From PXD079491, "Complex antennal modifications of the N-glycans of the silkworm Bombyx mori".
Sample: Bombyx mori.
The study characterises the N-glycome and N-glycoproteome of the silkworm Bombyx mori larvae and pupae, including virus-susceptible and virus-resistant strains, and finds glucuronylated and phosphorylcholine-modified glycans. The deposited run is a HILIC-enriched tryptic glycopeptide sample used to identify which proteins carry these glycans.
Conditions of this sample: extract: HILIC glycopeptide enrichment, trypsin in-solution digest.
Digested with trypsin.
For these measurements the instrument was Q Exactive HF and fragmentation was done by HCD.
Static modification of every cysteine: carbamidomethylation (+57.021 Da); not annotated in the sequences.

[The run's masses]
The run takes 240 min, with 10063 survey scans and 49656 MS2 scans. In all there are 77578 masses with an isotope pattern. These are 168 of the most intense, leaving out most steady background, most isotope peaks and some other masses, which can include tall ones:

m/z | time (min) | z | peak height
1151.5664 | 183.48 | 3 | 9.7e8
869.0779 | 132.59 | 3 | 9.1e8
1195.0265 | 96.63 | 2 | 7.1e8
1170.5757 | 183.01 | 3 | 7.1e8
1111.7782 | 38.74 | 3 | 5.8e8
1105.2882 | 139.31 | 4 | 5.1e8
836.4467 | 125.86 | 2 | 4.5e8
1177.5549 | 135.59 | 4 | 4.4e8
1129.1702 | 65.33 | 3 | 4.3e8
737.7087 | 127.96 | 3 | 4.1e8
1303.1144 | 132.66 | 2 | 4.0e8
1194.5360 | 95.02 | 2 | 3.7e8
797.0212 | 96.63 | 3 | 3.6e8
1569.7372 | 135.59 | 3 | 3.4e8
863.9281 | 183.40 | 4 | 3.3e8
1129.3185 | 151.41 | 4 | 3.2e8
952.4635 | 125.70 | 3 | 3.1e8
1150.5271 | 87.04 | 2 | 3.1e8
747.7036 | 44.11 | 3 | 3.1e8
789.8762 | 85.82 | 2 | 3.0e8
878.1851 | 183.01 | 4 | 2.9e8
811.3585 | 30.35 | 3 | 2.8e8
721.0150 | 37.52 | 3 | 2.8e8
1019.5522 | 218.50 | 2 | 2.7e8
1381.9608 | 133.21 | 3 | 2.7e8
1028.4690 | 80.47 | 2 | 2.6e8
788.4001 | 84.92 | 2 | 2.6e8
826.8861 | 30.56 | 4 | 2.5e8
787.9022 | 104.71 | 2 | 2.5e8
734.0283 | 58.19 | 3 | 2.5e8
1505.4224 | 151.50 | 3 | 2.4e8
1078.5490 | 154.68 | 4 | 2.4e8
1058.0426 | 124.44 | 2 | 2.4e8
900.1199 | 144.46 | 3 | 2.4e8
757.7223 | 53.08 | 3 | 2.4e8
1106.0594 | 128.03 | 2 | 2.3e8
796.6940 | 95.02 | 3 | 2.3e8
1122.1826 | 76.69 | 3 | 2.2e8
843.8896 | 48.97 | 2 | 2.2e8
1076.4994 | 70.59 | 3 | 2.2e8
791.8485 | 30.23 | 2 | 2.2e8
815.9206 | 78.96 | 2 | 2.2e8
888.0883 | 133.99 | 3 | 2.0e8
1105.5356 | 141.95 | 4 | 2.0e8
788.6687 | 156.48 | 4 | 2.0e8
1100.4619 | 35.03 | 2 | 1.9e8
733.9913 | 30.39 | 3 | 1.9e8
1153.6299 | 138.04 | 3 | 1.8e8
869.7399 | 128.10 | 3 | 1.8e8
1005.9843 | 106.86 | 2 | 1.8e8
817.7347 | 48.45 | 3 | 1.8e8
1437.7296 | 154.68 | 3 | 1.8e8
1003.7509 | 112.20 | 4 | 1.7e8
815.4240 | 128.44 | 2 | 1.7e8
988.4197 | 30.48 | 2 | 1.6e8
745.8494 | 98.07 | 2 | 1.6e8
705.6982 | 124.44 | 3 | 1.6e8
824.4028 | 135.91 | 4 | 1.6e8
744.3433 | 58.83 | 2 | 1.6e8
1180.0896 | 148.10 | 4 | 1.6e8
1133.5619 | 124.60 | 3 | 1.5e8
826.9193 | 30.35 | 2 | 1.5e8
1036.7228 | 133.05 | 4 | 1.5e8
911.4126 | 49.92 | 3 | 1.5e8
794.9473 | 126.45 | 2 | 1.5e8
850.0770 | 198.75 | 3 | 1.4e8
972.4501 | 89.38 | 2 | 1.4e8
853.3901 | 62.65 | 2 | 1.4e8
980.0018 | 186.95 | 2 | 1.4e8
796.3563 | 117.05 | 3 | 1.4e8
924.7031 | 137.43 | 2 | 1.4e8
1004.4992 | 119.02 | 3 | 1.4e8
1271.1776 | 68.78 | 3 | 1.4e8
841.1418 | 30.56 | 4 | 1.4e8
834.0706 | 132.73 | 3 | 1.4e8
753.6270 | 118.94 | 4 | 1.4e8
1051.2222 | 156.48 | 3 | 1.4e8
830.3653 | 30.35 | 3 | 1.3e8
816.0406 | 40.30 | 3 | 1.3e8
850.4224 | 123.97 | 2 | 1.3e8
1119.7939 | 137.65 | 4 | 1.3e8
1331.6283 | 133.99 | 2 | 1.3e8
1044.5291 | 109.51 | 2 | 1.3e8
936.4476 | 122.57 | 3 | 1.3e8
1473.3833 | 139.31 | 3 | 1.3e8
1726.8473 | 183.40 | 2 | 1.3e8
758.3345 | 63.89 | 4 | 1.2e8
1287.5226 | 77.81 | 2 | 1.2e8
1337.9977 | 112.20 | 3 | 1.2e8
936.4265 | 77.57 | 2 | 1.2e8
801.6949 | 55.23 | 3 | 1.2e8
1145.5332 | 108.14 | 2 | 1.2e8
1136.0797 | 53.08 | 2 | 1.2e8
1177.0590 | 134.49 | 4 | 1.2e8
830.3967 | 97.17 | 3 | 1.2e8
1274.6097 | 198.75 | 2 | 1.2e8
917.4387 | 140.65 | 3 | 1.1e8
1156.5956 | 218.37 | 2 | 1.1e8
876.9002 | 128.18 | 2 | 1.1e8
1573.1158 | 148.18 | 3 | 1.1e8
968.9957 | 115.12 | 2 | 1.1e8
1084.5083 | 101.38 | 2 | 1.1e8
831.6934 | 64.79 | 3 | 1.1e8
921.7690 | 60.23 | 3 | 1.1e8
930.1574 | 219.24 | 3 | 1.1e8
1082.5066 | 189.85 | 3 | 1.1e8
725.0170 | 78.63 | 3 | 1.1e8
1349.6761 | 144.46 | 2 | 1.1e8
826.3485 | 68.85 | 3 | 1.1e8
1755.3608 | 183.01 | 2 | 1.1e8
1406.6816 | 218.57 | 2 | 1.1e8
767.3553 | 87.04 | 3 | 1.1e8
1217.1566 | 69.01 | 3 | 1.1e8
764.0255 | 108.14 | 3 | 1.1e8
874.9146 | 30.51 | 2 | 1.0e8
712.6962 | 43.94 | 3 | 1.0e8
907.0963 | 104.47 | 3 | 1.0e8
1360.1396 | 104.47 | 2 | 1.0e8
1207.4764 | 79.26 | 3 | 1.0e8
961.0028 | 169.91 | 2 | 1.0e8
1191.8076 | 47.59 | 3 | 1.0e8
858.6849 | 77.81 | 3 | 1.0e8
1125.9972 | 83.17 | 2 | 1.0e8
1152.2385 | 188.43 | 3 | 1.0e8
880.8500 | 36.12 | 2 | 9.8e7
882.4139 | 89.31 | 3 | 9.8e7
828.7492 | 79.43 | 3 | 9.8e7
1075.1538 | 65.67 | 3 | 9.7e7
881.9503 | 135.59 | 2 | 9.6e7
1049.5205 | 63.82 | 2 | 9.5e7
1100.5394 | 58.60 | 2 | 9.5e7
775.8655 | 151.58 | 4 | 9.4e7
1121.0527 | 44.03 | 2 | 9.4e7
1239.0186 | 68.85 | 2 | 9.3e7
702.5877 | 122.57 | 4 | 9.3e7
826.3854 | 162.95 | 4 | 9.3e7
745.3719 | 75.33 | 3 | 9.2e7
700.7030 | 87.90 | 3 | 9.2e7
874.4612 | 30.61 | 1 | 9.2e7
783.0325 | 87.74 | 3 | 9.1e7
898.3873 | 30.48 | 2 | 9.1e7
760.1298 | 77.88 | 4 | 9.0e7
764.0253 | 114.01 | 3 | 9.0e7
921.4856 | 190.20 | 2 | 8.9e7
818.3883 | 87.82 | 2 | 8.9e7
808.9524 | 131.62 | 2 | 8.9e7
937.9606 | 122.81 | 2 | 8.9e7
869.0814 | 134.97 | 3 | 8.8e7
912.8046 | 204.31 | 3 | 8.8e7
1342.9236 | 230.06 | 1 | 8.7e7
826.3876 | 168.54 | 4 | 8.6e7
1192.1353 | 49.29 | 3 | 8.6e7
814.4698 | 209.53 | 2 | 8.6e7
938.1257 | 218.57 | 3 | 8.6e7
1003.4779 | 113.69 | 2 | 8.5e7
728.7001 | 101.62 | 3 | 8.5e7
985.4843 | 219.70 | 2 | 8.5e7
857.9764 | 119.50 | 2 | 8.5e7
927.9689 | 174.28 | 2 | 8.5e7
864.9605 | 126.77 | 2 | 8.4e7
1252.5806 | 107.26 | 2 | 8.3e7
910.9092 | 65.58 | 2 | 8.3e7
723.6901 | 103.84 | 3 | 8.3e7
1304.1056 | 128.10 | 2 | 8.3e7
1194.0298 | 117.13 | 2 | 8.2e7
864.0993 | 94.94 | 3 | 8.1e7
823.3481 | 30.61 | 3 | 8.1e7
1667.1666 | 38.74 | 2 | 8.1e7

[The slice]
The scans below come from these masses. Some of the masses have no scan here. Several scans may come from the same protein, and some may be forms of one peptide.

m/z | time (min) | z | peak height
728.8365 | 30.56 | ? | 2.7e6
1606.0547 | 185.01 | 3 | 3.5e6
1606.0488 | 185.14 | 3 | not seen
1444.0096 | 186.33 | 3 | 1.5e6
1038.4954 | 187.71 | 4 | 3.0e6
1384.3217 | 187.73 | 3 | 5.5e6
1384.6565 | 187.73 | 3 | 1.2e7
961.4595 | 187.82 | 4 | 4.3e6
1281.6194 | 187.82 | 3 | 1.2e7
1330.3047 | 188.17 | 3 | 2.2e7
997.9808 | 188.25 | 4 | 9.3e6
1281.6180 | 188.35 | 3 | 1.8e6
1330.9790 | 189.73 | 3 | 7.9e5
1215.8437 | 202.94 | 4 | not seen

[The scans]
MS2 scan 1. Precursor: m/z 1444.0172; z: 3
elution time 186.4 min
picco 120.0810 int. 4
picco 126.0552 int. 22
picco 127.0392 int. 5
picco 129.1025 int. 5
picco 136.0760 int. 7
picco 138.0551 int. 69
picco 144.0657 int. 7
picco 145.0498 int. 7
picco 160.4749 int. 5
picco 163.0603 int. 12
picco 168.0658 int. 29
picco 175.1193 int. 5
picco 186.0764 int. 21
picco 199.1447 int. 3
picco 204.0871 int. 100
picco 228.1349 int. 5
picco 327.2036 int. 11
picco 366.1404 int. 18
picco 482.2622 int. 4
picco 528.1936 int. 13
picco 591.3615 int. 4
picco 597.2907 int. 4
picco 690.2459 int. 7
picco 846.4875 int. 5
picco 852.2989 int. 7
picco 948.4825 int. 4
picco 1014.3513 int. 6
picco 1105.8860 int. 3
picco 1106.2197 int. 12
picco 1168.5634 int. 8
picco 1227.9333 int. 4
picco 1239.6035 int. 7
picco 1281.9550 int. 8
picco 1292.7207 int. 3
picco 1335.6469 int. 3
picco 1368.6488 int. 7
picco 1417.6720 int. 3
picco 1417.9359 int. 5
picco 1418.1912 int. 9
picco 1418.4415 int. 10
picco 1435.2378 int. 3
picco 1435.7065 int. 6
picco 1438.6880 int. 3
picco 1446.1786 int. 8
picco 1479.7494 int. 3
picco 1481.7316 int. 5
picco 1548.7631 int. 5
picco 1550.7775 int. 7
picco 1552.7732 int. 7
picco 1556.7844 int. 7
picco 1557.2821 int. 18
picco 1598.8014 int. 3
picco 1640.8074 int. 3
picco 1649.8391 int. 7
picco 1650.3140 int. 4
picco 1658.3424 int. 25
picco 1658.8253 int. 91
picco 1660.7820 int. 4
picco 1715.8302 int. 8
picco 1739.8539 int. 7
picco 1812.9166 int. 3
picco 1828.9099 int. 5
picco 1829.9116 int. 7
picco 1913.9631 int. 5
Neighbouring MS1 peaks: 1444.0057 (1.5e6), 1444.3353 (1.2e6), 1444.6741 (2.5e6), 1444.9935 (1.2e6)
Suggested sequence: VVQVTNDTEQAVIYALEAGYTHIDTAYK carrying about 1216 Da of N-glycan of unsettled composition, taking the precursor as the M+1 isotope peak
Confidence: fairly high
From: Aldo-keto reductase (ald1, H9IVS0)
Peak labels: 204.0871 is oxonium HexNAc, 138.0551 is oxonium HexNAc fragment, 168.0658 is oxonium HexNAc-2H2O, 186.0764 is oxonium HexNAc-H2O, 366.1404 is oxonium HexHexNAc, 1557.2821 is Y0++ 13C, 528.1936 is oxonium Hex2HexNAc, 1106.2197 is Y1+++ 13C, 327.2036 is b3, 1715.8302 is y15, 1168.5634 is y10, 1829.9116 is y16 13C, 1368.6488 is y12, 1552.7732 is y14, 136.0760 is imm(Y), 1239.6035 is y11, 144.0657 is oxonium HexNAc fragment, 1556.7844 is Y0++, 1481.7316 is y13, 129.1025 is y1-H2O, 228.1349 is int. VQ, 1828.9099 is y16, 948.4825 is y8, 597.2907 is y5, 482.2622 is y4, 1335.6469 is y24-NH3++, 1105.8860 is Y1+++, 199.1447 is b2

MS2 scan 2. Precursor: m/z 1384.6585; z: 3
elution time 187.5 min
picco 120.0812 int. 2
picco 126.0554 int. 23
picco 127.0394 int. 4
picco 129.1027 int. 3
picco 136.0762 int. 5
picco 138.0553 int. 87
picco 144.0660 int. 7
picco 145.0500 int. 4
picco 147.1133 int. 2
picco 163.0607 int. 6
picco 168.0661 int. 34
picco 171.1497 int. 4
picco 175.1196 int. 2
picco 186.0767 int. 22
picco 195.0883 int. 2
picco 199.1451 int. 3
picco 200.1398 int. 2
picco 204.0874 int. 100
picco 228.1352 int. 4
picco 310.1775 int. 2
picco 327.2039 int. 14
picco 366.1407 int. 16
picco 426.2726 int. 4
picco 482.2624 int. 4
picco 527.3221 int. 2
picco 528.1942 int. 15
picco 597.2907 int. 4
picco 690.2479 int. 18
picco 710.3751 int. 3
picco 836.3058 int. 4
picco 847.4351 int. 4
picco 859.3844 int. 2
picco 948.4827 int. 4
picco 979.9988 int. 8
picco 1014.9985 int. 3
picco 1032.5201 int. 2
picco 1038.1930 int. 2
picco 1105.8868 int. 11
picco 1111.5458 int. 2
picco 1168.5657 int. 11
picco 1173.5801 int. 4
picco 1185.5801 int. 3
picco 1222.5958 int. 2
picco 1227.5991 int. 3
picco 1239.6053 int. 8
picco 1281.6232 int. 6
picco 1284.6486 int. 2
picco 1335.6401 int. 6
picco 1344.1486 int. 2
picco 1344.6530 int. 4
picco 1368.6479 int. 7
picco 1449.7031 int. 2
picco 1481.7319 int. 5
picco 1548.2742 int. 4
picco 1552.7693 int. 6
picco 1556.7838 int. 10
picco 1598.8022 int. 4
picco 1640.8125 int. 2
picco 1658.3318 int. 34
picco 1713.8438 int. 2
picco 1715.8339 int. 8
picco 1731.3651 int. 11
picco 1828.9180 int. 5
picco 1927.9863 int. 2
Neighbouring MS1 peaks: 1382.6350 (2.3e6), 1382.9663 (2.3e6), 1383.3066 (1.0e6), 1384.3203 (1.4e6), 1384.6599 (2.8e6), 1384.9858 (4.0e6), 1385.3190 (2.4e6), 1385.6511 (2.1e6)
Suggested sequence: VVQVTNDTEQAVIYALEAGYTHIDTAYK, glycosylated (about 1038 Da of glycan, composition uncertain), taking the precursor as the M+1 isotope peak
Confidence: fairly high
From: Aldo-keto reductase (ald1, H9IVS0)
Peak labels: 204.0874 is oxonium HexNAc, 138.0553 is oxonium HexNAc fragment, 168.0661 is oxonium HexNAc-2H2O, 1658.3318 is Y1++, 186.0767 is oxonium HexNAc-H2O, 366.1407 is oxonium HexHexNAc, 528.1942 is oxonium Hex2HexNAc, 327.2039 is b3, 1105.8868 is Y1+++, 1731.3651 is Y1+Fuc++, 1168.5657 is y10, 1556.7838 is Y0++, 1239.6053 is y11, 1715.8339 is y15, 1368.6479 is y12, 144.0660 is oxonium HexNAc fragment, 1335.6401 is y24-NH3++, 1552.7693 is y14, 1281.6232 is Y4+++, 1828.9180 is y16, 1481.7319 is y13, 136.0762 is imm(Y), 171.1497 is a2, 1173.5801 is Y2+++, 948.4827 is y8, 228.1352 is int. VQ, 482.2624 is y4, 1344.6530 is y24++ 13C, 597.2907 is y5, 847.4351 is y7, 426.2726 is b4, 1227.5991 is y22-H2O++, 1185.5801 is b11, 199.1451 is b2, 129.1027 is y1-H2O, 710.3751 is y6, 1284.6486 is b12, 1111.5458 is y9, 1344.1486 is y24++, 147.1133 is y1, 1038.1930 is Y0+++, 527.3221 is b5, 200.1398 is int. VQ-CO, 1927.9863 is y17, 310.1775 is y2

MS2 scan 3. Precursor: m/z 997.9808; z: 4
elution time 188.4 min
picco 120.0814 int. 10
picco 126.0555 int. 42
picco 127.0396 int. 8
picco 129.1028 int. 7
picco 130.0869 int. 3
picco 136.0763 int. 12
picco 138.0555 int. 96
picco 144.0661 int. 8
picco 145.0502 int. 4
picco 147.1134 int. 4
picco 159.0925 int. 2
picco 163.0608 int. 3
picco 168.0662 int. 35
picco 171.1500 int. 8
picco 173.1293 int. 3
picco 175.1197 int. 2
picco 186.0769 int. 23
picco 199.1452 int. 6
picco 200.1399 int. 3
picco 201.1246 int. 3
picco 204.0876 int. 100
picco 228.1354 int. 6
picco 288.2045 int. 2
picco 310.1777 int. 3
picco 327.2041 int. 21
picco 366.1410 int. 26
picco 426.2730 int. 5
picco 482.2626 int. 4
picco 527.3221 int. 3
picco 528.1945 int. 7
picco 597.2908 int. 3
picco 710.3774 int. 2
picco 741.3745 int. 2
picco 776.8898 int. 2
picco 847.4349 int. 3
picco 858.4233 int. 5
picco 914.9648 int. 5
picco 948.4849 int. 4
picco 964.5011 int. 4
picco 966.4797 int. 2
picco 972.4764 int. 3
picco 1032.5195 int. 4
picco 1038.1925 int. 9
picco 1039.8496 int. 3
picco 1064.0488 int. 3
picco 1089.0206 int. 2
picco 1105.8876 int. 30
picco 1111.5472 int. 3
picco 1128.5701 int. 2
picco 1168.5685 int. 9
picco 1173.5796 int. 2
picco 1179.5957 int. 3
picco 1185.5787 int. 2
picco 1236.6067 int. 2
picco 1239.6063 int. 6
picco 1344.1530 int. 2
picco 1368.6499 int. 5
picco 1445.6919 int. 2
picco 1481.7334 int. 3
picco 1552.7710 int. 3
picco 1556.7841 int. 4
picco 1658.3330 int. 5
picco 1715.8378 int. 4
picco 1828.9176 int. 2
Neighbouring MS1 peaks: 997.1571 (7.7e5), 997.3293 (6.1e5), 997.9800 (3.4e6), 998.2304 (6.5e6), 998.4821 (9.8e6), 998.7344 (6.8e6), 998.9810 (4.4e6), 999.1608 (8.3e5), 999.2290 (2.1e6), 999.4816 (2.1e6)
Suggested sequence: VVQVTNDTEQAVIYALEAGYTHIDTAYK, glycosylated (about 876 Da of glycan, composition uncertain)
Confidence: fairly high
From: Aldo-keto reductase (ald1, H9IVS0)
Peak labels: 204.0876 is oxonium HexNAc, 138.0555 is oxonium HexNAc fragment, 168.0662 is oxonium HexNAc-2H2O, 1105.8876 is Y1+++, 366.1410 is oxonium HexHexNAc, 186.0769 is oxonium HexNAc-H2O, 327.2041 is b3, 136.0763 is imm(Y), 1168.5685 is y10, 1038.1925 is Y0+++, 171.1500 is a2, 144.0661 is oxonium HexNAc fragment, 528.1945 is oxonium Hex2HexNAc, 129.1028 is y1-H2O, 199.1452 is b2, 1239.6063 is y11, 228.1354 is int. VQ, 426.2730 is b4, 1658.3330 is Y1++, 858.4233 is y15++, 1368.6499 is y12, 914.9648 is y16++, 1556.7841 is Y0++, 964.5011 is y17++, 147.1134 is y1, 948.4849 is y8, 482.2626 is y4, 1715.8378 is y15, 597.2908 is y5, 200.1399 is int. VQ-CO, 1481.7334 is y13, 847.4349 is y7, 1552.7710 is y14, 527.3221 is b5, 173.1293 is int. VT-CO, 201.1246 is int. VT, 1111.5472 is y9, 1064.0488 is y19++, 310.1777 is y2, 130.0869 is y1-NH3, 1236.6067 is y22++, 1344.1530 is y24++, 776.8898 is y14++, 1173.5796 is Y2+++, 741.3745 is y13++, 1185.5787 is b11, 710.3774 is y6, 1828.9176 is y16, 1128.5701 is y20++

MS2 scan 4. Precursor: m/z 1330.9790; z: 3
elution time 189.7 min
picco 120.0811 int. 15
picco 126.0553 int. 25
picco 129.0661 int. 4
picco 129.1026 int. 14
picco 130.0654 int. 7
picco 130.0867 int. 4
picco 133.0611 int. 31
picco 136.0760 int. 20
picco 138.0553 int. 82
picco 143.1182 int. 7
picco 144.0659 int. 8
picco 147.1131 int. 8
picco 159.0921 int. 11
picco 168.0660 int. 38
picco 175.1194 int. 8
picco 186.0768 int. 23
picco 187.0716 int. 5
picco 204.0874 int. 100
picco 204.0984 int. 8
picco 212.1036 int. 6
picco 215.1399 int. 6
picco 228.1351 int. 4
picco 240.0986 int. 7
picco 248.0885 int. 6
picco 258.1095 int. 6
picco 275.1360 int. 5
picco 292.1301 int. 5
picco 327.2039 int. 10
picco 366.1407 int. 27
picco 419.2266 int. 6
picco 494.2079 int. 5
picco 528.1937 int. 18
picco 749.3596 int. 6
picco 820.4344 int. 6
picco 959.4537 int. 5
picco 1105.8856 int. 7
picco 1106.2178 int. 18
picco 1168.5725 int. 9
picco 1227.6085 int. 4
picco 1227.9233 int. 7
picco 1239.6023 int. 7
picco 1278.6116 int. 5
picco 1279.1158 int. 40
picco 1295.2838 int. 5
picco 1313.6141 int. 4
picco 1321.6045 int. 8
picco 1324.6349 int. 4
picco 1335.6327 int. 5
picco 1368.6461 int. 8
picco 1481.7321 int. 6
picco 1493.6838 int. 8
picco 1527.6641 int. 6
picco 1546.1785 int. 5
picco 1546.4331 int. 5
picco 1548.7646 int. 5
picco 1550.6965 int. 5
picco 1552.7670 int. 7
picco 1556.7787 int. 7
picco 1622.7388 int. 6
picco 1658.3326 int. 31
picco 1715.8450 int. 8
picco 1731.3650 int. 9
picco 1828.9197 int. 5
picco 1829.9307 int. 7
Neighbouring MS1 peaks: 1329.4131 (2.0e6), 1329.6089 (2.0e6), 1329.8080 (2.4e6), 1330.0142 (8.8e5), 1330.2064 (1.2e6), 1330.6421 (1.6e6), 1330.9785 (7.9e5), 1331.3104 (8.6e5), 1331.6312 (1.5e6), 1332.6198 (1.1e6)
Suggested sequence: VVQVTNDTEQAVIYALEAGYTHIDTAYK, glycosylated (about 876 Da of glycan, composition uncertain), taking the precursor as the M+2 isotope peak
Confidence: fairly high
From: Aldo-keto reductase (ald1, H9IVS0)
Peak labels: 204.0874 is oxonium HexNAc, 138.0553 is oxonium HexNAc fragment, 168.0660 is oxonium HexNAc-2H2O, 1658.3326 is Y1++, 366.1407 is oxonium HexHexNAc, 186.0768 is oxonium HexNAc-H2O, 136.0760 is imm(Y), 528.1937 is oxonium Hex2HexNAc, 1106.2178 is Y1+++ 13C, 129.1026 is y1-H2O, 327.2039 is b3, 1731.3650 is Y1+Fuc++, 1168.5725 is y10, 1715.8450 is y15, 1368.6461 is y12, 144.0659 is oxonium HexNAc fragment, 147.1131 is y1, 1239.6023 is y11, 1105.8856 is Y1+++, 1552.7670 is y14, 1556.7787 is Y0++, 240.0986 is int. EQ-H2O, 1829.9307 is y16 13C, 1481.7321 is y13, 258.1095 is int. EQ, 1828.9197 is y16, 1335.6327 is y24-NH3++, 292.1301 is int. AGY, 129.0661 is int. AG, 130.0867 is y1-NH3, 228.1351 is int. VQ, 1227.6085 is y22-H2O++

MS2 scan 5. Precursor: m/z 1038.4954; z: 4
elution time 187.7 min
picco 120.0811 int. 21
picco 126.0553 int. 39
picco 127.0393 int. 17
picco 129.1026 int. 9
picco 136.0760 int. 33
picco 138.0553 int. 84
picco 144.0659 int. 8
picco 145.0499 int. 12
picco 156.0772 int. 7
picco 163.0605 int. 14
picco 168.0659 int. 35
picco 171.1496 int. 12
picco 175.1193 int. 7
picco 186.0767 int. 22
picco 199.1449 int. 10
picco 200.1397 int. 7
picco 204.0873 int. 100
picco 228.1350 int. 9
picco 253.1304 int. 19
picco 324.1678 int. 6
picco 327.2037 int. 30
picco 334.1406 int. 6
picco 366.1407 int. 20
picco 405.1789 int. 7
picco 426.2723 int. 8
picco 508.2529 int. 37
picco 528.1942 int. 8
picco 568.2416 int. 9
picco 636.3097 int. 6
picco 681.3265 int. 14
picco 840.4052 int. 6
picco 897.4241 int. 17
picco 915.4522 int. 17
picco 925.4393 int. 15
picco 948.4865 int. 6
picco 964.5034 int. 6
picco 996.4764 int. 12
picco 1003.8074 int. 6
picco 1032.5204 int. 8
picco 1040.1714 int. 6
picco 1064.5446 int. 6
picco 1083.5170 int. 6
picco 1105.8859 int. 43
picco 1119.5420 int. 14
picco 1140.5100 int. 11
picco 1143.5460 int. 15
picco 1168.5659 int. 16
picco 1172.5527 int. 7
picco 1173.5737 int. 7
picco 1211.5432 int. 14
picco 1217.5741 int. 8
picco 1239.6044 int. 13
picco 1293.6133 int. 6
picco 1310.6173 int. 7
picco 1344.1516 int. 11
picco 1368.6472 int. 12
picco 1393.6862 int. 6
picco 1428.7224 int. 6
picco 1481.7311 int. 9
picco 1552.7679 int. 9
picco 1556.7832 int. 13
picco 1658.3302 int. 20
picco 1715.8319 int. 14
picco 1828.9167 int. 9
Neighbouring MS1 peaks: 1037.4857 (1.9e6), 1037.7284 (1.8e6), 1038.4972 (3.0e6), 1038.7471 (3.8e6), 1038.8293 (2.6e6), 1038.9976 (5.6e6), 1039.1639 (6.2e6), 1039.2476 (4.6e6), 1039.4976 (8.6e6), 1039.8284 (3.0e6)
Suggested sequence: VVQVTNDTEQAVIYALEAGYTHIDTAYK plus an N-glycan near 1038 Da; its composition is open
Confidence: fairly high
From: Aldo-keto reductase (ald1, H9IVS0)
Peak labels: 204.0873 is oxonium HexNAc, 138.0553 is oxonium HexNAc fragment, 1105.8859 is Y1+++, 168.0659 is oxonium HexNAc-2H2O, 136.0760 is imm(Y), 327.2037 is b3, 186.0767 is oxonium HexNAc-H2O, 1658.3302 is Y1++, 366.1407 is oxonium HexHexNAc, 1168.5659 is y10, 1715.8319 is y15, 1239.6044 is y11, 1556.7832 is Y0++, 171.1496 is a2, 1368.6472 is y12, 1344.1516 is y24++, 199.1449 is b2, 1552.7679 is y14, 228.1350 is int. VQ, 1481.7311 is y13, 1828.9167 is y16, 129.1026 is y1-H2O, 528.1942 is oxonium Hex2HexNAc, 144.0659 is oxonium HexNAc fragment, 426.2723 is b4, 1173.5737 is Y2+++, 200.1397 is int. VQ-CO, 948.4865 is y8, 1393.6862 is y25++, 840.4052 is b8-NH3, 964.5034 is y17++

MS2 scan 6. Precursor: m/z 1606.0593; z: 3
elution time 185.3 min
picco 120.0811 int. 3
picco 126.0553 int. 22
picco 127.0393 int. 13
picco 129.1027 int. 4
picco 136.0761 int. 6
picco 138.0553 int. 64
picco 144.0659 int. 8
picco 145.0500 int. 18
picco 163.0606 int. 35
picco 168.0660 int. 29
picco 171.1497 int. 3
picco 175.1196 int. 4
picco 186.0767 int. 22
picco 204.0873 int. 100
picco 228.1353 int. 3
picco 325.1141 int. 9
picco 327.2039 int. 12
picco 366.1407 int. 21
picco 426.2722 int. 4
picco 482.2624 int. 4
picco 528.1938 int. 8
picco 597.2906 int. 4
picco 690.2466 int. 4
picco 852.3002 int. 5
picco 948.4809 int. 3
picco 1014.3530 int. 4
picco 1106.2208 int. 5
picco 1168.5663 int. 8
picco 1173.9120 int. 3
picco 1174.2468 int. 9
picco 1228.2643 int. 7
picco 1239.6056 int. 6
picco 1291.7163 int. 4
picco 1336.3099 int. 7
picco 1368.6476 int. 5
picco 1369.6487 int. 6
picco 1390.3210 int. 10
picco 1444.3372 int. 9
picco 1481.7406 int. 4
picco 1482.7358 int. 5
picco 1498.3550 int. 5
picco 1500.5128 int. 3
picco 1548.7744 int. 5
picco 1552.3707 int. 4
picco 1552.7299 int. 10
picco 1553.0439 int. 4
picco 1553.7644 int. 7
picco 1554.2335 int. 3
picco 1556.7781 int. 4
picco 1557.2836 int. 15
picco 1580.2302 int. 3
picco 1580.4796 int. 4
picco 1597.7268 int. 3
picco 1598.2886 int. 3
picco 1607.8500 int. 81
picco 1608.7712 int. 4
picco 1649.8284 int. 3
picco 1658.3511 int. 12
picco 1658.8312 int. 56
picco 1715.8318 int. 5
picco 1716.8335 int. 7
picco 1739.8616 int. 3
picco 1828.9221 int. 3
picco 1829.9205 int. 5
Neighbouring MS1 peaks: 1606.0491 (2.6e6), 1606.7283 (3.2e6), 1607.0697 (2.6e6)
Suggested sequence: no peptide assigned

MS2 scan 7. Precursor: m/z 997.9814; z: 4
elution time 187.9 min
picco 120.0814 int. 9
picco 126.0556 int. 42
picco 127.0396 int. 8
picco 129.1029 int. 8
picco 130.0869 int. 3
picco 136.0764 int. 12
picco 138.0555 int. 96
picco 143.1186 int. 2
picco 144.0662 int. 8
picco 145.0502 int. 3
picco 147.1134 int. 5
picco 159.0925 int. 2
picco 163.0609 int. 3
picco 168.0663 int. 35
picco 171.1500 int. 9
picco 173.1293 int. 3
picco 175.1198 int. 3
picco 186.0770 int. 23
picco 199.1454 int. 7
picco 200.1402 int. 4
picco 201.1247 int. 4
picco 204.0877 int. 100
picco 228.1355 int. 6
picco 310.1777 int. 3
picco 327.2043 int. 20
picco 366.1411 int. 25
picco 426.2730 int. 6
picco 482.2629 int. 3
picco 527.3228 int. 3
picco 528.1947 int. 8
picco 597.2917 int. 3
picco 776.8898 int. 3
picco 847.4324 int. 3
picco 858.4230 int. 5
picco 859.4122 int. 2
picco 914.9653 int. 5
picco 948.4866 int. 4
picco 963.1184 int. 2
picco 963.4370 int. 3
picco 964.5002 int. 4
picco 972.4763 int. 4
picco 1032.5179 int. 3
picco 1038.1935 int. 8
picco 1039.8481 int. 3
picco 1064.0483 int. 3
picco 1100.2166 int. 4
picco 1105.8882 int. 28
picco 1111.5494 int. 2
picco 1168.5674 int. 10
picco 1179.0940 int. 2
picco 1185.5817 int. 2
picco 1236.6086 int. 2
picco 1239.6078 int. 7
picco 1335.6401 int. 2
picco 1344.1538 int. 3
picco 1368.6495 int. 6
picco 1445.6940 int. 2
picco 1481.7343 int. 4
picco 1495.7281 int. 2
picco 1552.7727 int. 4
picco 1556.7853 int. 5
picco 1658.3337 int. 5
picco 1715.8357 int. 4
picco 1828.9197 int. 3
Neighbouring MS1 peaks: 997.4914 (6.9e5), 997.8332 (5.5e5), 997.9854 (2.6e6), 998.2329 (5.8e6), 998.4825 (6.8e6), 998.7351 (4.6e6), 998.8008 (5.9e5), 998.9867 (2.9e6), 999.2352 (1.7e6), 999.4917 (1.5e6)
Suggested sequence: VVQVTNDTEQAVIYALEAGYTHIDTAYK carrying about 876 Da of N-glycan of unsettled composition
Confidence: fairly high
From: Aldo-keto reductase (ald1, H9IVS0)
Peak labels: 204.0877 is oxonium HexNAc, 138.0555 is oxonium HexNAc fragment, 168.0663 is oxonium HexNAc-2H2O, 1105.8882 is Y1+++, 366.1411 is oxonium HexHexNAc, 186.0770 is oxonium HexNAc-H2O, 327.2043 is b3, 136.0764 is imm(Y), 1168.5674 is y10, 171.1500 is a2, 1038.1935 is Y0+++, 528.1947 is oxonium Hex2HexNAc, 129.1029 is y1-H2O, 144.0662 is oxonium HexNAc fragment, 1239.6078 is y11, 199.1454 is b2, 228.1355 is int. VQ, 1368.6495 is y12, 426.2730 is b4, 1658.3337 is Y1++, 858.4230 is y15++, 914.9653 is y16++, 147.1134 is y1, 1556.7853 is Y0++, 201.1247 is int. VT, 1715.8357 is y15, 200.1402 is int. VQ-CO, 948.4866 is y8, 964.5002 is y17++, 1481.7343 is y13, 1552.7727 is y14, 173.1293 is int. VT-CO, 847.4324 is y7, 482.2629 is y4, 597.2917 is y5, 310.1777 is y2, 1344.1538 is y24++, 776.8898 is y14++, 1064.0483 is y19++, 527.3228 is b5, 1828.9197 is y16, 130.0869 is y1-NH3, 1236.6086 is y22++, 1111.5494 is y9, 1335.6401 is y24-NH3++, 1185.5817 is b11, 1179.0940 is y21++

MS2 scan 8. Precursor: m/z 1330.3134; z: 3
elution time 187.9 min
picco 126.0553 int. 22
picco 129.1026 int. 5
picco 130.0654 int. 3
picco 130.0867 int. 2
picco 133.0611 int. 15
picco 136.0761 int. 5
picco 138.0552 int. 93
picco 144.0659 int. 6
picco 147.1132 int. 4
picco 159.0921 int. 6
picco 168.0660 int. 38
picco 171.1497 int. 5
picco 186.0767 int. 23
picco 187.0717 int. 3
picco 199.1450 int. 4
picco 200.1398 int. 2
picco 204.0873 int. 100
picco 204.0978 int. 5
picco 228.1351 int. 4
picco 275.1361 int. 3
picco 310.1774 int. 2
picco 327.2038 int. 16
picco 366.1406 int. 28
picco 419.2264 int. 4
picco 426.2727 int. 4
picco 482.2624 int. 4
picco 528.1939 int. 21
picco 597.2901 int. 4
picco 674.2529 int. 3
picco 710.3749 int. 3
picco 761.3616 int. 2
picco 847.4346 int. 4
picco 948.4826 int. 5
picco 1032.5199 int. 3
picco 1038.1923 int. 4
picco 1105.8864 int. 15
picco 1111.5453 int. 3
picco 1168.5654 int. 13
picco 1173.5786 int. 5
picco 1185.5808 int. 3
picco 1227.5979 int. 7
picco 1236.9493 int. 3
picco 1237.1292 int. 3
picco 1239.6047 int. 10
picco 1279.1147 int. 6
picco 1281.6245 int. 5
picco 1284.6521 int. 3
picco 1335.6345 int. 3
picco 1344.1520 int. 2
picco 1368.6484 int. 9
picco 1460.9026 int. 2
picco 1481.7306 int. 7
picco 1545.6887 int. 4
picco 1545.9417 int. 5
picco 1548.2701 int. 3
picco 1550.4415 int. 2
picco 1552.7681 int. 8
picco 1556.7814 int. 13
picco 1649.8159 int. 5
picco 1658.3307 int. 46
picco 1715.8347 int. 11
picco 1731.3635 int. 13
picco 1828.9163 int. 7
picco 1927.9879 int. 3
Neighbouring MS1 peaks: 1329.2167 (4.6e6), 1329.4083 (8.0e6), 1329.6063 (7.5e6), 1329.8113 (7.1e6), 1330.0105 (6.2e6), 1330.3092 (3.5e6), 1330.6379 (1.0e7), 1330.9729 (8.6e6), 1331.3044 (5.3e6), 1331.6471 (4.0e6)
Suggested sequence: VVQVTNDTEQAVIYALEAGYTHIDTAYK carrying about 876 Da of N-glycan of unsettled composition
Confidence: fairly high
From: Aldo-keto reductase (ald1, H9IVS0)
Peak labels: 204.0873 is oxonium HexNAc, 138.0552 is oxonium HexNAc fragment, 1658.3307 is Y1++, 168.0660 is oxonium HexNAc-2H2O, 366.1406 is oxonium HexHexNAc, 186.0767 is oxonium HexNAc-H2O, 528.1939 is oxonium Hex2HexNAc, 327.2038 is b3, 1105.8864 is Y1+++, 1556.7814 is Y0++, 1168.5654 is y10, 1731.3635 is Y1+Fuc++, 1715.8347 is y15, 1239.6047 is y11, 1368.6484 is y12, 1552.7681 is y14, 1828.9163 is y16, 1481.7306 is y13, 1227.5979 is y22-H2O++, 144.0659 is oxonium HexNAc fragment, 1281.6245 is Y4+++, 948.4826 is y8, 136.0761 is imm(Y), 171.1497 is a2, 129.1026 is y1-H2O, 1173.5786 is Y2+++, 1038.1923 is Y0+++, 847.4346 is y7, 482.2624 is y4, 597.2901 is y5, 426.2727 is b4, 199.1450 is b2, 228.1351 is int. VQ, 147.1132 is y1, 1185.5808 is b11, 1927.9879 is y17, 1335.6345 is y24-NH3++, 1111.5453 is y9, 710.3749 is y6, 1284.6521 is b12, 1344.1520 is y24++, 200.1398 is int. VQ-CO, 310.1774 is y2, 130.0867 is y1-NH3

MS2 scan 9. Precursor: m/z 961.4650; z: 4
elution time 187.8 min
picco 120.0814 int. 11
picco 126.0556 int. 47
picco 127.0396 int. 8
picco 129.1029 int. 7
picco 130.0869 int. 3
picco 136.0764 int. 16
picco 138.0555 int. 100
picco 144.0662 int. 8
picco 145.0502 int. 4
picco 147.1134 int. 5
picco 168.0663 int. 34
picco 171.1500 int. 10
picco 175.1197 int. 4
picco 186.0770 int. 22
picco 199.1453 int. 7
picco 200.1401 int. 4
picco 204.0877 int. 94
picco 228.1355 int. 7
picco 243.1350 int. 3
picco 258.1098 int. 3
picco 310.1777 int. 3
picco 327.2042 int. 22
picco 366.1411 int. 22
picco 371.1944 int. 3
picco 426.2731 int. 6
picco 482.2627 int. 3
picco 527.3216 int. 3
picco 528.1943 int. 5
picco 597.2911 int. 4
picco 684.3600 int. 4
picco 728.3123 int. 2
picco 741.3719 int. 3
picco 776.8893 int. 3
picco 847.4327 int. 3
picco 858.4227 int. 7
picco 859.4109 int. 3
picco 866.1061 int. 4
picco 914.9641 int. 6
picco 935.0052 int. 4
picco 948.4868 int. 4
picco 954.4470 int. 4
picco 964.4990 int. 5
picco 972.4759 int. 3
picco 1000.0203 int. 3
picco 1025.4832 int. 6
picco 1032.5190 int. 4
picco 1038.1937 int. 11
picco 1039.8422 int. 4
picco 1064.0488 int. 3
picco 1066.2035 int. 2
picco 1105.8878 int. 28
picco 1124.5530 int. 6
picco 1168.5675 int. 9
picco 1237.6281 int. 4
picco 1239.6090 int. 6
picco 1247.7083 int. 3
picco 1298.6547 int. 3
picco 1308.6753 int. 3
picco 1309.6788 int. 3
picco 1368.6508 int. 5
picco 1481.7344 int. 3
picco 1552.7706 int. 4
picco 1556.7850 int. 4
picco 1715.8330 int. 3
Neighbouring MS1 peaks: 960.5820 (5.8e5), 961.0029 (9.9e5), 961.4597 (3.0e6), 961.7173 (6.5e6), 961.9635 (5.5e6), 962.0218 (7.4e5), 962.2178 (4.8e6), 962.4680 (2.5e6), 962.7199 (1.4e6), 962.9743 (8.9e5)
Suggested sequence: VVQVTN[+730.2644]DTEQAVIYALEAGYTHIDTAYK
Confidence: fairly high
From: Aldo-keto reductase (ald1, H9IVS0)
Peak labels: 138.0555 is oxonium HexNAc fragment, 204.0877 is oxonium HexNAc, 168.0663 is oxonium HexNAc-2H2O, 1105.8878 is Y1+++, 327.2042 is b3, 186.0770 is oxonium HexNAc-H2O, 366.1411 is oxonium HexHexNAc, 136.0764 is imm(Y), 1038.1937 is Y0+++, 171.1500 is a2, 1168.5675 is y10, 144.0662 is oxonium HexNAc fragment, 199.1453 is b2, 858.4227 is y15++, 228.1355 is int. VQ, 129.1029 is y1-H2O, 1239.6090 is y11, 914.9641 is y16++, 426.2731 is b4, 528.1943 is oxonium Hex2HexNAc, 147.1134 is y1, 964.4990 is y17++, 1368.6508 is y12, 200.1401 is int. VQ-CO, 948.4868 is y8, 1552.7706 is y14, 597.2911 is y5, 1556.7850 is Y0++, 847.4327 is y7, 482.2627 is y4, 776.8893 is y14++, 1715.8330 is y15, 527.3216 is b5, 741.3719 is y13++, 1481.7344 is y13, 1000.0203 is y18++, 1064.0488 is y19++, 258.1098 is int. EQ, 310.1777 is y2, 130.0869 is y1-NH3, 243.1350 is int. LE, 371.1944 is int. LEAG

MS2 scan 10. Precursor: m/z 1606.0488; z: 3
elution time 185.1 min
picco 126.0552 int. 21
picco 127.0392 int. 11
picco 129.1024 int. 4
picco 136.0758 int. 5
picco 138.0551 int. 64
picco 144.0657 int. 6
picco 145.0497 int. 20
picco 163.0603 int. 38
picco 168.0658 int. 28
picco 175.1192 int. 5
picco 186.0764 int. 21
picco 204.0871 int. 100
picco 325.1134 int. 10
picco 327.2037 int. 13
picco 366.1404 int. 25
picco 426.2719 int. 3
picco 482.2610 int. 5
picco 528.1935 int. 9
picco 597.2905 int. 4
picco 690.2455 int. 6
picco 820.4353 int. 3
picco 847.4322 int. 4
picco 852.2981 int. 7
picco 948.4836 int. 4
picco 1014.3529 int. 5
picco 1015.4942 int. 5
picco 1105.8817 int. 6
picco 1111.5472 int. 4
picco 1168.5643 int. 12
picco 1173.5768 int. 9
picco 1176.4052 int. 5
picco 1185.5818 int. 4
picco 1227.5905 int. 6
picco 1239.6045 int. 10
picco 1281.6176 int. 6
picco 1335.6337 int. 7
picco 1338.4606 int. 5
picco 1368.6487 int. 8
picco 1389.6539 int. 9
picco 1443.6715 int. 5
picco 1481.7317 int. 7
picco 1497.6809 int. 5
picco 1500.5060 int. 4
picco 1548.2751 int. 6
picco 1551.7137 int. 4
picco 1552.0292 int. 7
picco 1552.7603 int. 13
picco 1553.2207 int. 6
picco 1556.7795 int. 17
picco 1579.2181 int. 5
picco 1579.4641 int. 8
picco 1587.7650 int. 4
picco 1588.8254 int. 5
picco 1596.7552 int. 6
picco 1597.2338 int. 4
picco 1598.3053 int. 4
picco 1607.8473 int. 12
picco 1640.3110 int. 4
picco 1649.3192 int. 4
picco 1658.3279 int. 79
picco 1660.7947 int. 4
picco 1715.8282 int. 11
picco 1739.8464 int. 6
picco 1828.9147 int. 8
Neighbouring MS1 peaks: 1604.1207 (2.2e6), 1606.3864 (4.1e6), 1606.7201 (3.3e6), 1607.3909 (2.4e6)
Suggested sequence: VVQVTN[+1702.5813]DTEQAVIYALEAGYTHIDTAYK as its M+1 isotope
Confidence: fairly high
From: Aldo-keto reductase (ald1, H9IVS0)
Peak labels: 204.0871 is oxonium HexNAc, 1658.3279 is Y1++, 138.0551 is oxonium HexNAc fragment, 168.0658 is oxonium HexNAc-2H2O, 366.1404 is oxonium HexHexNAc, 186.0764 is oxonium HexNAc-H2O, 1556.7795 is Y0++, 327.2037 is b3, 1552.7603 is y14, 1168.5643 is y10, 1715.8282 is y15, 1239.6045 is y11, 1173.5768 is Y2+++, 528.1935 is oxonium Hex2HexNAc, 1368.6487 is y12, 1828.9147 is y16, 1481.7317 is y13, 1335.6337 is y24-NH3++, 1105.8817 is Y1+++, 1227.5905 is y22-H2O++, 144.0657 is oxonium HexNAc fragment, 1281.6176 is Y4+++, 136.0758 is imm(Y), 482.2610 is y4, 847.4322 is y7, 948.4836 is y8, 597.2905 is y5, 129.1024 is y1-H2O, 1111.5472 is y9, 1185.5818 is b11, 426.2719 is b4

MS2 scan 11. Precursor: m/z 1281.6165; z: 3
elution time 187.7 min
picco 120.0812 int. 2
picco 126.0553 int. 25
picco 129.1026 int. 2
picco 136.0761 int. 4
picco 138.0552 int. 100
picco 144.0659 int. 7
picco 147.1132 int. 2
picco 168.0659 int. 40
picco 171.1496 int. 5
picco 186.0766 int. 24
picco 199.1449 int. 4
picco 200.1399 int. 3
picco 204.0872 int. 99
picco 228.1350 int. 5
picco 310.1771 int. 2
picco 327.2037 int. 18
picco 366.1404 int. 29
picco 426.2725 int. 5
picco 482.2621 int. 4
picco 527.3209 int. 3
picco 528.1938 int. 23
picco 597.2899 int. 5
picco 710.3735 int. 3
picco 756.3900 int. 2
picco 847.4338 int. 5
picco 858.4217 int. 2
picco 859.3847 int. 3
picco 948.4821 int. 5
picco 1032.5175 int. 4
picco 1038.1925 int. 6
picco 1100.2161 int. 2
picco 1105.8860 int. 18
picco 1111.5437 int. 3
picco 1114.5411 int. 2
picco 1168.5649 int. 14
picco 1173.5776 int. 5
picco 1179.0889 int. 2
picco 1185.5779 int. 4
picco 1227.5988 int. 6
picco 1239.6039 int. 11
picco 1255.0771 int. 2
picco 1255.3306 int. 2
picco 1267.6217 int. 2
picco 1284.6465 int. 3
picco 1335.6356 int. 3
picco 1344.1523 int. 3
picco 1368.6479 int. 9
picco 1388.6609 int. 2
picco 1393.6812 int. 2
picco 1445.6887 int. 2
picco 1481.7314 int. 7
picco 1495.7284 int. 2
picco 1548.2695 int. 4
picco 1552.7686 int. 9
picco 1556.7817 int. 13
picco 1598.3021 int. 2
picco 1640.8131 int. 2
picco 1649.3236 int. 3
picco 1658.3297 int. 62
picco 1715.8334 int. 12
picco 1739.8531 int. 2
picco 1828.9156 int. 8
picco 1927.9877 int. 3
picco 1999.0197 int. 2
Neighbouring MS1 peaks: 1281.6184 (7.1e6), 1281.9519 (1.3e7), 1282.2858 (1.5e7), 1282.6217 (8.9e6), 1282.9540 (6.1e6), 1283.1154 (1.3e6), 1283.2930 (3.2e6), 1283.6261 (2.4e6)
Suggested sequence: VVQVTN[+730.2644]DTEQAVIYALEAGYTHIDTAYK
Confidence: fairly high
From: Aldo-keto reductase (ald1, H9IVS0)
Peak labels: 138.0552 is oxonium HexNAc fragment, 204.0872 is oxonium HexNAc, 1658.3297 is Y1++, 168.0659 is oxonium HexNAc-2H2O, 366.1404 is oxonium HexHexNAc, 186.0766 is oxonium HexNAc-H2O, 528.1938 is oxonium Hex2HexNAc, 1105.8860 is Y1+++, 327.2037 is b3, 1168.5649 is y10, 1556.7817 is Y0++, 1715.8334 is y15, 1239.6039 is y11, 1368.6479 is y12, 1552.7686 is y14, 1828.9156 is y16, 1481.7314 is y13, 144.0659 is oxonium HexNAc fragment, 1038.1925 is Y0+++, 1227.5988 is y22-H2O++, 948.4821 is y8, 171.1496 is a2, 847.4338 is y7, 426.2725 is b4, 597.2899 is y5, 228.1350 is int. VQ, 1173.5776 is Y2+++, 482.2621 is y4, 136.0761 is imm(Y), 199.1449 is b2, 1185.5779 is b11, 1111.5437 is y9, 710.3735 is y6, 1927.9877 is y17, 1344.1523 is y24++, 1335.6356 is y24-NH3++, 1284.6465 is b12, 527.3209 is b5, 200.1399 is int. VQ-CO, 310.1771 is y2, 1999.0197 is y18, 147.1132 is y1, 129.1026 is y1-H2O, 756.3900 is b7, 858.4217 is y15++, 1267.6217 is b12-NH3, 1114.5411 is b10, 1393.6812 is y25++, 1179.0889 is y21++

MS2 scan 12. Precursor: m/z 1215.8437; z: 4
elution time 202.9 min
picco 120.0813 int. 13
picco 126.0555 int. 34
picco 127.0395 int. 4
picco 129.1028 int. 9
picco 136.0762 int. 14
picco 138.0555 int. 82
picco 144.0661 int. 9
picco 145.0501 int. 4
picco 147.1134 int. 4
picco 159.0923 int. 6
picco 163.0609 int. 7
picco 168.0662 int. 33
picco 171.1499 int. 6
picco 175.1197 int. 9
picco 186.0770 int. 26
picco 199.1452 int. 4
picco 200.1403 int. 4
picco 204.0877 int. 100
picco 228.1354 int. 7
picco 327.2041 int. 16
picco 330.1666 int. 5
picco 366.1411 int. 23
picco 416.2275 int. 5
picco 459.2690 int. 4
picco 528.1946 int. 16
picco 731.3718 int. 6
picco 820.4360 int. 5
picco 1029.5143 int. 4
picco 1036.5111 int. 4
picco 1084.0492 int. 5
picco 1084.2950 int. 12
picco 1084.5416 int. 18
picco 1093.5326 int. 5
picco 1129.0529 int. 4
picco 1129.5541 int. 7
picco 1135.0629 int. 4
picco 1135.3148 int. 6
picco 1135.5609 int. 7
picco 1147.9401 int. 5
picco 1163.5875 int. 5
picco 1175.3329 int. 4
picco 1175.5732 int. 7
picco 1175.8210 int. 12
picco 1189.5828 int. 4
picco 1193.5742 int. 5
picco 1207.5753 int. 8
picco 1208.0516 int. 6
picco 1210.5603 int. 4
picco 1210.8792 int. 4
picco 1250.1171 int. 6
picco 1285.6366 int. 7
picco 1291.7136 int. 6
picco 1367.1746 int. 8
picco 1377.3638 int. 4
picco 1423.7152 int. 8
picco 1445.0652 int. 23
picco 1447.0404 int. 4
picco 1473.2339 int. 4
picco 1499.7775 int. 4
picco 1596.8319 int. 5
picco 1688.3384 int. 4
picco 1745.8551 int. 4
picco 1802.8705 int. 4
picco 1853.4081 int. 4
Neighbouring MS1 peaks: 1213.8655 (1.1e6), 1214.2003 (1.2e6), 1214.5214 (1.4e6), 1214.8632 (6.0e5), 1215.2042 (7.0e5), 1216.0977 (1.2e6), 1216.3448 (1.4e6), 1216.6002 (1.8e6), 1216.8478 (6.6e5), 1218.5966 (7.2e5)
Suggested sequence: VVQVTNDTEQAVIYALEAGYTHIDTAYKYGIEDQVGR with an N-glycan of about 730 Da, composition not settled
Confidence: fairly high
From: Aldo-keto reductase (ald1, H9IVS0)
Peak labels: 204.0877 is oxonium HexNAc, 138.0555 is oxonium HexNAc fragment, 168.0662 is oxonium HexNAc-2H2O, 186.0770 is oxonium HexNAc-H2O, 366.1411 is oxonium HexHexNAc, 1084.5416 is Y1++++ 13C2, 327.2041 is b3, 528.1946 is oxonium Hex2HexNAc, 136.0762 is imm(Y), 1084.2950 is Y1++++ 13C, 144.0661 is oxonium HexNAc fragment, 175.1197 is y1, 1367.1746 is y24++, 1423.7152 is y25++, 1129.5541 is y20++ 13C, 1285.6366 is y23++, 228.1354 is int. VQ, 171.1499 is a2, 1250.1171 is y22++, 330.1666 is int. IDT, 1093.5326 is y19++, 1084.0492 is Y1++++, 1193.5742 is y21++, 1129.0529 is y20++, 199.1452 is b2, 459.2690 is y4, 1175.3329 is Y3++++, 200.1403 is int. VQ-CO, 1473.2339 is y26++, 1377.3638 is Y0+++, 1036.5111 is y9

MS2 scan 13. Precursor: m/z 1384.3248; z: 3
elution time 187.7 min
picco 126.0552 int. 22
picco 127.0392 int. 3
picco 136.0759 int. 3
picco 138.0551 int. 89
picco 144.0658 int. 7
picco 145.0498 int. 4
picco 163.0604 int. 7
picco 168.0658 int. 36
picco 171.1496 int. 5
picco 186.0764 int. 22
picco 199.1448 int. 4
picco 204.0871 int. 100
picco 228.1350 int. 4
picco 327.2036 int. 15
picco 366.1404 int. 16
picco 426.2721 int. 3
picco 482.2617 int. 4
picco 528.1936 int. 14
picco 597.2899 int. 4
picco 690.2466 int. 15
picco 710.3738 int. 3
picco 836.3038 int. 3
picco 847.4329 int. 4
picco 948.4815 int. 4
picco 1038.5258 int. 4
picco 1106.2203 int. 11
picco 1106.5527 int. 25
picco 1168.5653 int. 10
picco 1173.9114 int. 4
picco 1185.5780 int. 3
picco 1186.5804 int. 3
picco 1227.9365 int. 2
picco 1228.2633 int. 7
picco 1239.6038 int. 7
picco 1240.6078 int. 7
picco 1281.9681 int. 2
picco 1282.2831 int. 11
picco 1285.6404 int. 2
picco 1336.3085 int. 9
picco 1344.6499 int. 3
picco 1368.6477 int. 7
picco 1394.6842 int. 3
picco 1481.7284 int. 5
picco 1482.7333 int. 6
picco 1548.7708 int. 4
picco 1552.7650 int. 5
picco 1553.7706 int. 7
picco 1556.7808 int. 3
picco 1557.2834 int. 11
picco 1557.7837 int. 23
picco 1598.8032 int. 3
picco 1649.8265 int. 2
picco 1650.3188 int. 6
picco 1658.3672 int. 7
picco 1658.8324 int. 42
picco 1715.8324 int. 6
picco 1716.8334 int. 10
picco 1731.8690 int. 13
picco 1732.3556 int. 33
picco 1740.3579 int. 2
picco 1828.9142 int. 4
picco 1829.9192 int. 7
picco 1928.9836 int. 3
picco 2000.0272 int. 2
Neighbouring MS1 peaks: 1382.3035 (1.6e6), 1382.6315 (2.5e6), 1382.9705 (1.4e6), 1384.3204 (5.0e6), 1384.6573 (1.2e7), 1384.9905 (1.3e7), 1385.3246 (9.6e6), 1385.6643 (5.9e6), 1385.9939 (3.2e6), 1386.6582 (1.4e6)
Suggested sequence: not identified

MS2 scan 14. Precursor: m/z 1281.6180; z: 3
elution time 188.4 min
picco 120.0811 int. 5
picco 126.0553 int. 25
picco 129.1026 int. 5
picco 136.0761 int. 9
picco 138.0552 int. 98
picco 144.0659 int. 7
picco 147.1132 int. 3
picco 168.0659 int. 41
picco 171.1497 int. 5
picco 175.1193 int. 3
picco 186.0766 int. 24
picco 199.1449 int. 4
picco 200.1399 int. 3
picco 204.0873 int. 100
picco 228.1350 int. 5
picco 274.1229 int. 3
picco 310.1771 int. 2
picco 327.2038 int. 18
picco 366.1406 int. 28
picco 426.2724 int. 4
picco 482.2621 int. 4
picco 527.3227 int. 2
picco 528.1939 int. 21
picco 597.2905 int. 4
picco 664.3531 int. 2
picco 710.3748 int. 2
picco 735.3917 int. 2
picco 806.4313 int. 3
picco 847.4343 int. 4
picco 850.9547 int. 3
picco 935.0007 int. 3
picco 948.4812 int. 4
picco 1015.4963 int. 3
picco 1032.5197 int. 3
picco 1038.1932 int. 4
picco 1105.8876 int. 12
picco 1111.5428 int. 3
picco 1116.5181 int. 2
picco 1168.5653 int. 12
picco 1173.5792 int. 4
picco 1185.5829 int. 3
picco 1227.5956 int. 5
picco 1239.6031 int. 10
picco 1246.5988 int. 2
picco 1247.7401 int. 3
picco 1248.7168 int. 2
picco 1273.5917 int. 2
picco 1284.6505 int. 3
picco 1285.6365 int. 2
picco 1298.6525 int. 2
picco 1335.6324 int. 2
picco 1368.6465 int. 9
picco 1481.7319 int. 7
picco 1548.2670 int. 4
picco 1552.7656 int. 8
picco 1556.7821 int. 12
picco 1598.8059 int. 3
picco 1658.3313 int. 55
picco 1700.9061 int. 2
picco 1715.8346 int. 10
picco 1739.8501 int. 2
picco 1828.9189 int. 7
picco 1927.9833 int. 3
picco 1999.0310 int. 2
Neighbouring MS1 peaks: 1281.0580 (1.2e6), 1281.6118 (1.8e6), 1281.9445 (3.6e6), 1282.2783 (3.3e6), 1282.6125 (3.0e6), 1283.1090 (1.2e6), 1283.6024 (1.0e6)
Suggested sequence: VVQVTNDTEQAVIYALEAGYTHIDTAYK plus an N-glycan near 730 Da; its composition is open
Confidence: fairly high
From: Aldo-keto reductase (ald1, H9IVS0)
Peak labels: 204.0873 is oxonium HexNAc, 138.0552 is oxonium HexNAc fragment, 1658.3313 is Y1++, 168.0659 is oxonium HexNAc-2H2O, 366.1406 is oxonium HexHexNAc, 186.0766 is oxonium HexNAc-H2O, 528.1939 is oxonium Hex2HexNAc, 327.2038 is b3, 1556.7821 is Y0++, 1105.8876 is Y1+++, 1168.5653 is y10, 1715.8346 is y15, 1239.6031 is y11, 1368.6465 is y12, 136.0761 is imm(Y), 1552.7656 is y14, 1481.7319 is y13, 1828.9189 is y16, 144.0659 is oxonium HexNAc fragment, 171.1497 is a2, 228.1350 is int. VQ, 129.1026 is y1-H2O, 1227.5956 is y22-H2O++, 948.4812 is y8, 597.2905 is y5, 1038.1932 is Y0+++, 426.2724 is b4, 847.4343 is y7, 482.2621 is y4, 199.1449 is b2, 1173.5792 is Y2+++, 1927.9833 is y17, 147.1132 is y1, 1111.5428 is y9, 1185.5829 is b11, 200.1399 is int. VQ-CO, 1284.6505 is b12, 1335.6324 is y24-NH3++, 710.3748 is y6, 527.3227 is b5, 1999.0310 is y18, 310.1771 is y2

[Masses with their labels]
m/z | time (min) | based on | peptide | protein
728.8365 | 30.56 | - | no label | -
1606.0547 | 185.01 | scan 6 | no label | -
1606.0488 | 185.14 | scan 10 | VVQVTN[+1702.5813]DTEQAVIYALEAGYTHIDTAYK as its M+1 isotope | ald1
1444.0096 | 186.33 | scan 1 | VVQVTNDTEQAVIYALEAGYTHIDTAYK, glycosylated (about 1216 Da of glycan, composition uncertain), taking the precursor as the M+1 isotope peak | ald1
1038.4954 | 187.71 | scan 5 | VVQVTNDTEQAVIYALEAGYTHIDTAYK plus an N-glycan near 1038 Da; its composition is open | ald1
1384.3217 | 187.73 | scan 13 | no label | -
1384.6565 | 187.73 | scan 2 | VVQVTNDTEQAVIYALEAGYTHIDTAYK, glycosylated (about 1038 Da of glycan, composition uncertain), taking the precursor as the M+1 isotope peak | ald1
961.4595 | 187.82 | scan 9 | VVQVTN[+730.2644]DTEQAVIYALEAGYTHIDTAYK | ald1
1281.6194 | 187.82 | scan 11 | VVQVTN[+730.2644]DTEQAVIYALEAGYTHIDTAYK | ald1
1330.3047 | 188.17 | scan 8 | VVQVTNDTEQAVIYALEAGYTHIDTAYK plus an N-glycan near 876 Da; its composition is open | ald1
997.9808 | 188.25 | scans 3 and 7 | VVQVTNDTEQAVIYALEAGYTHIDTAYK with an N-glycan of about 876 Da, composition not settled | ald1
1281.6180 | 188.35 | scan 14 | VVQVTNDTEQAVIYALEAGYTHIDTAYK, glycosylated (about 730 Da of glycan, composition uncertain) | ald1
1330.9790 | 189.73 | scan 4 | VVQVTNDTEQAVIYALEAGYTHIDTAYK with an N-glycan of about 876 Da, composition not settled, taking the precursor as the M+2 isotope peak | ald1
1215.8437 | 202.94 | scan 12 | VVQVTNDTEQAVIYALEAGYTHIDTAYKYGIEDQVGR plus an N-glycan near 730 Da; its composition is open | ald1

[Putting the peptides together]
- Scans 1, 2, 3, 4, 5, 7, 8, 9, 10, 11, 12 and 14: 2 peptides of Aldo-keto reductase (ald1, H9IVS0). These scans cover residues 58-94 of its 340 residues.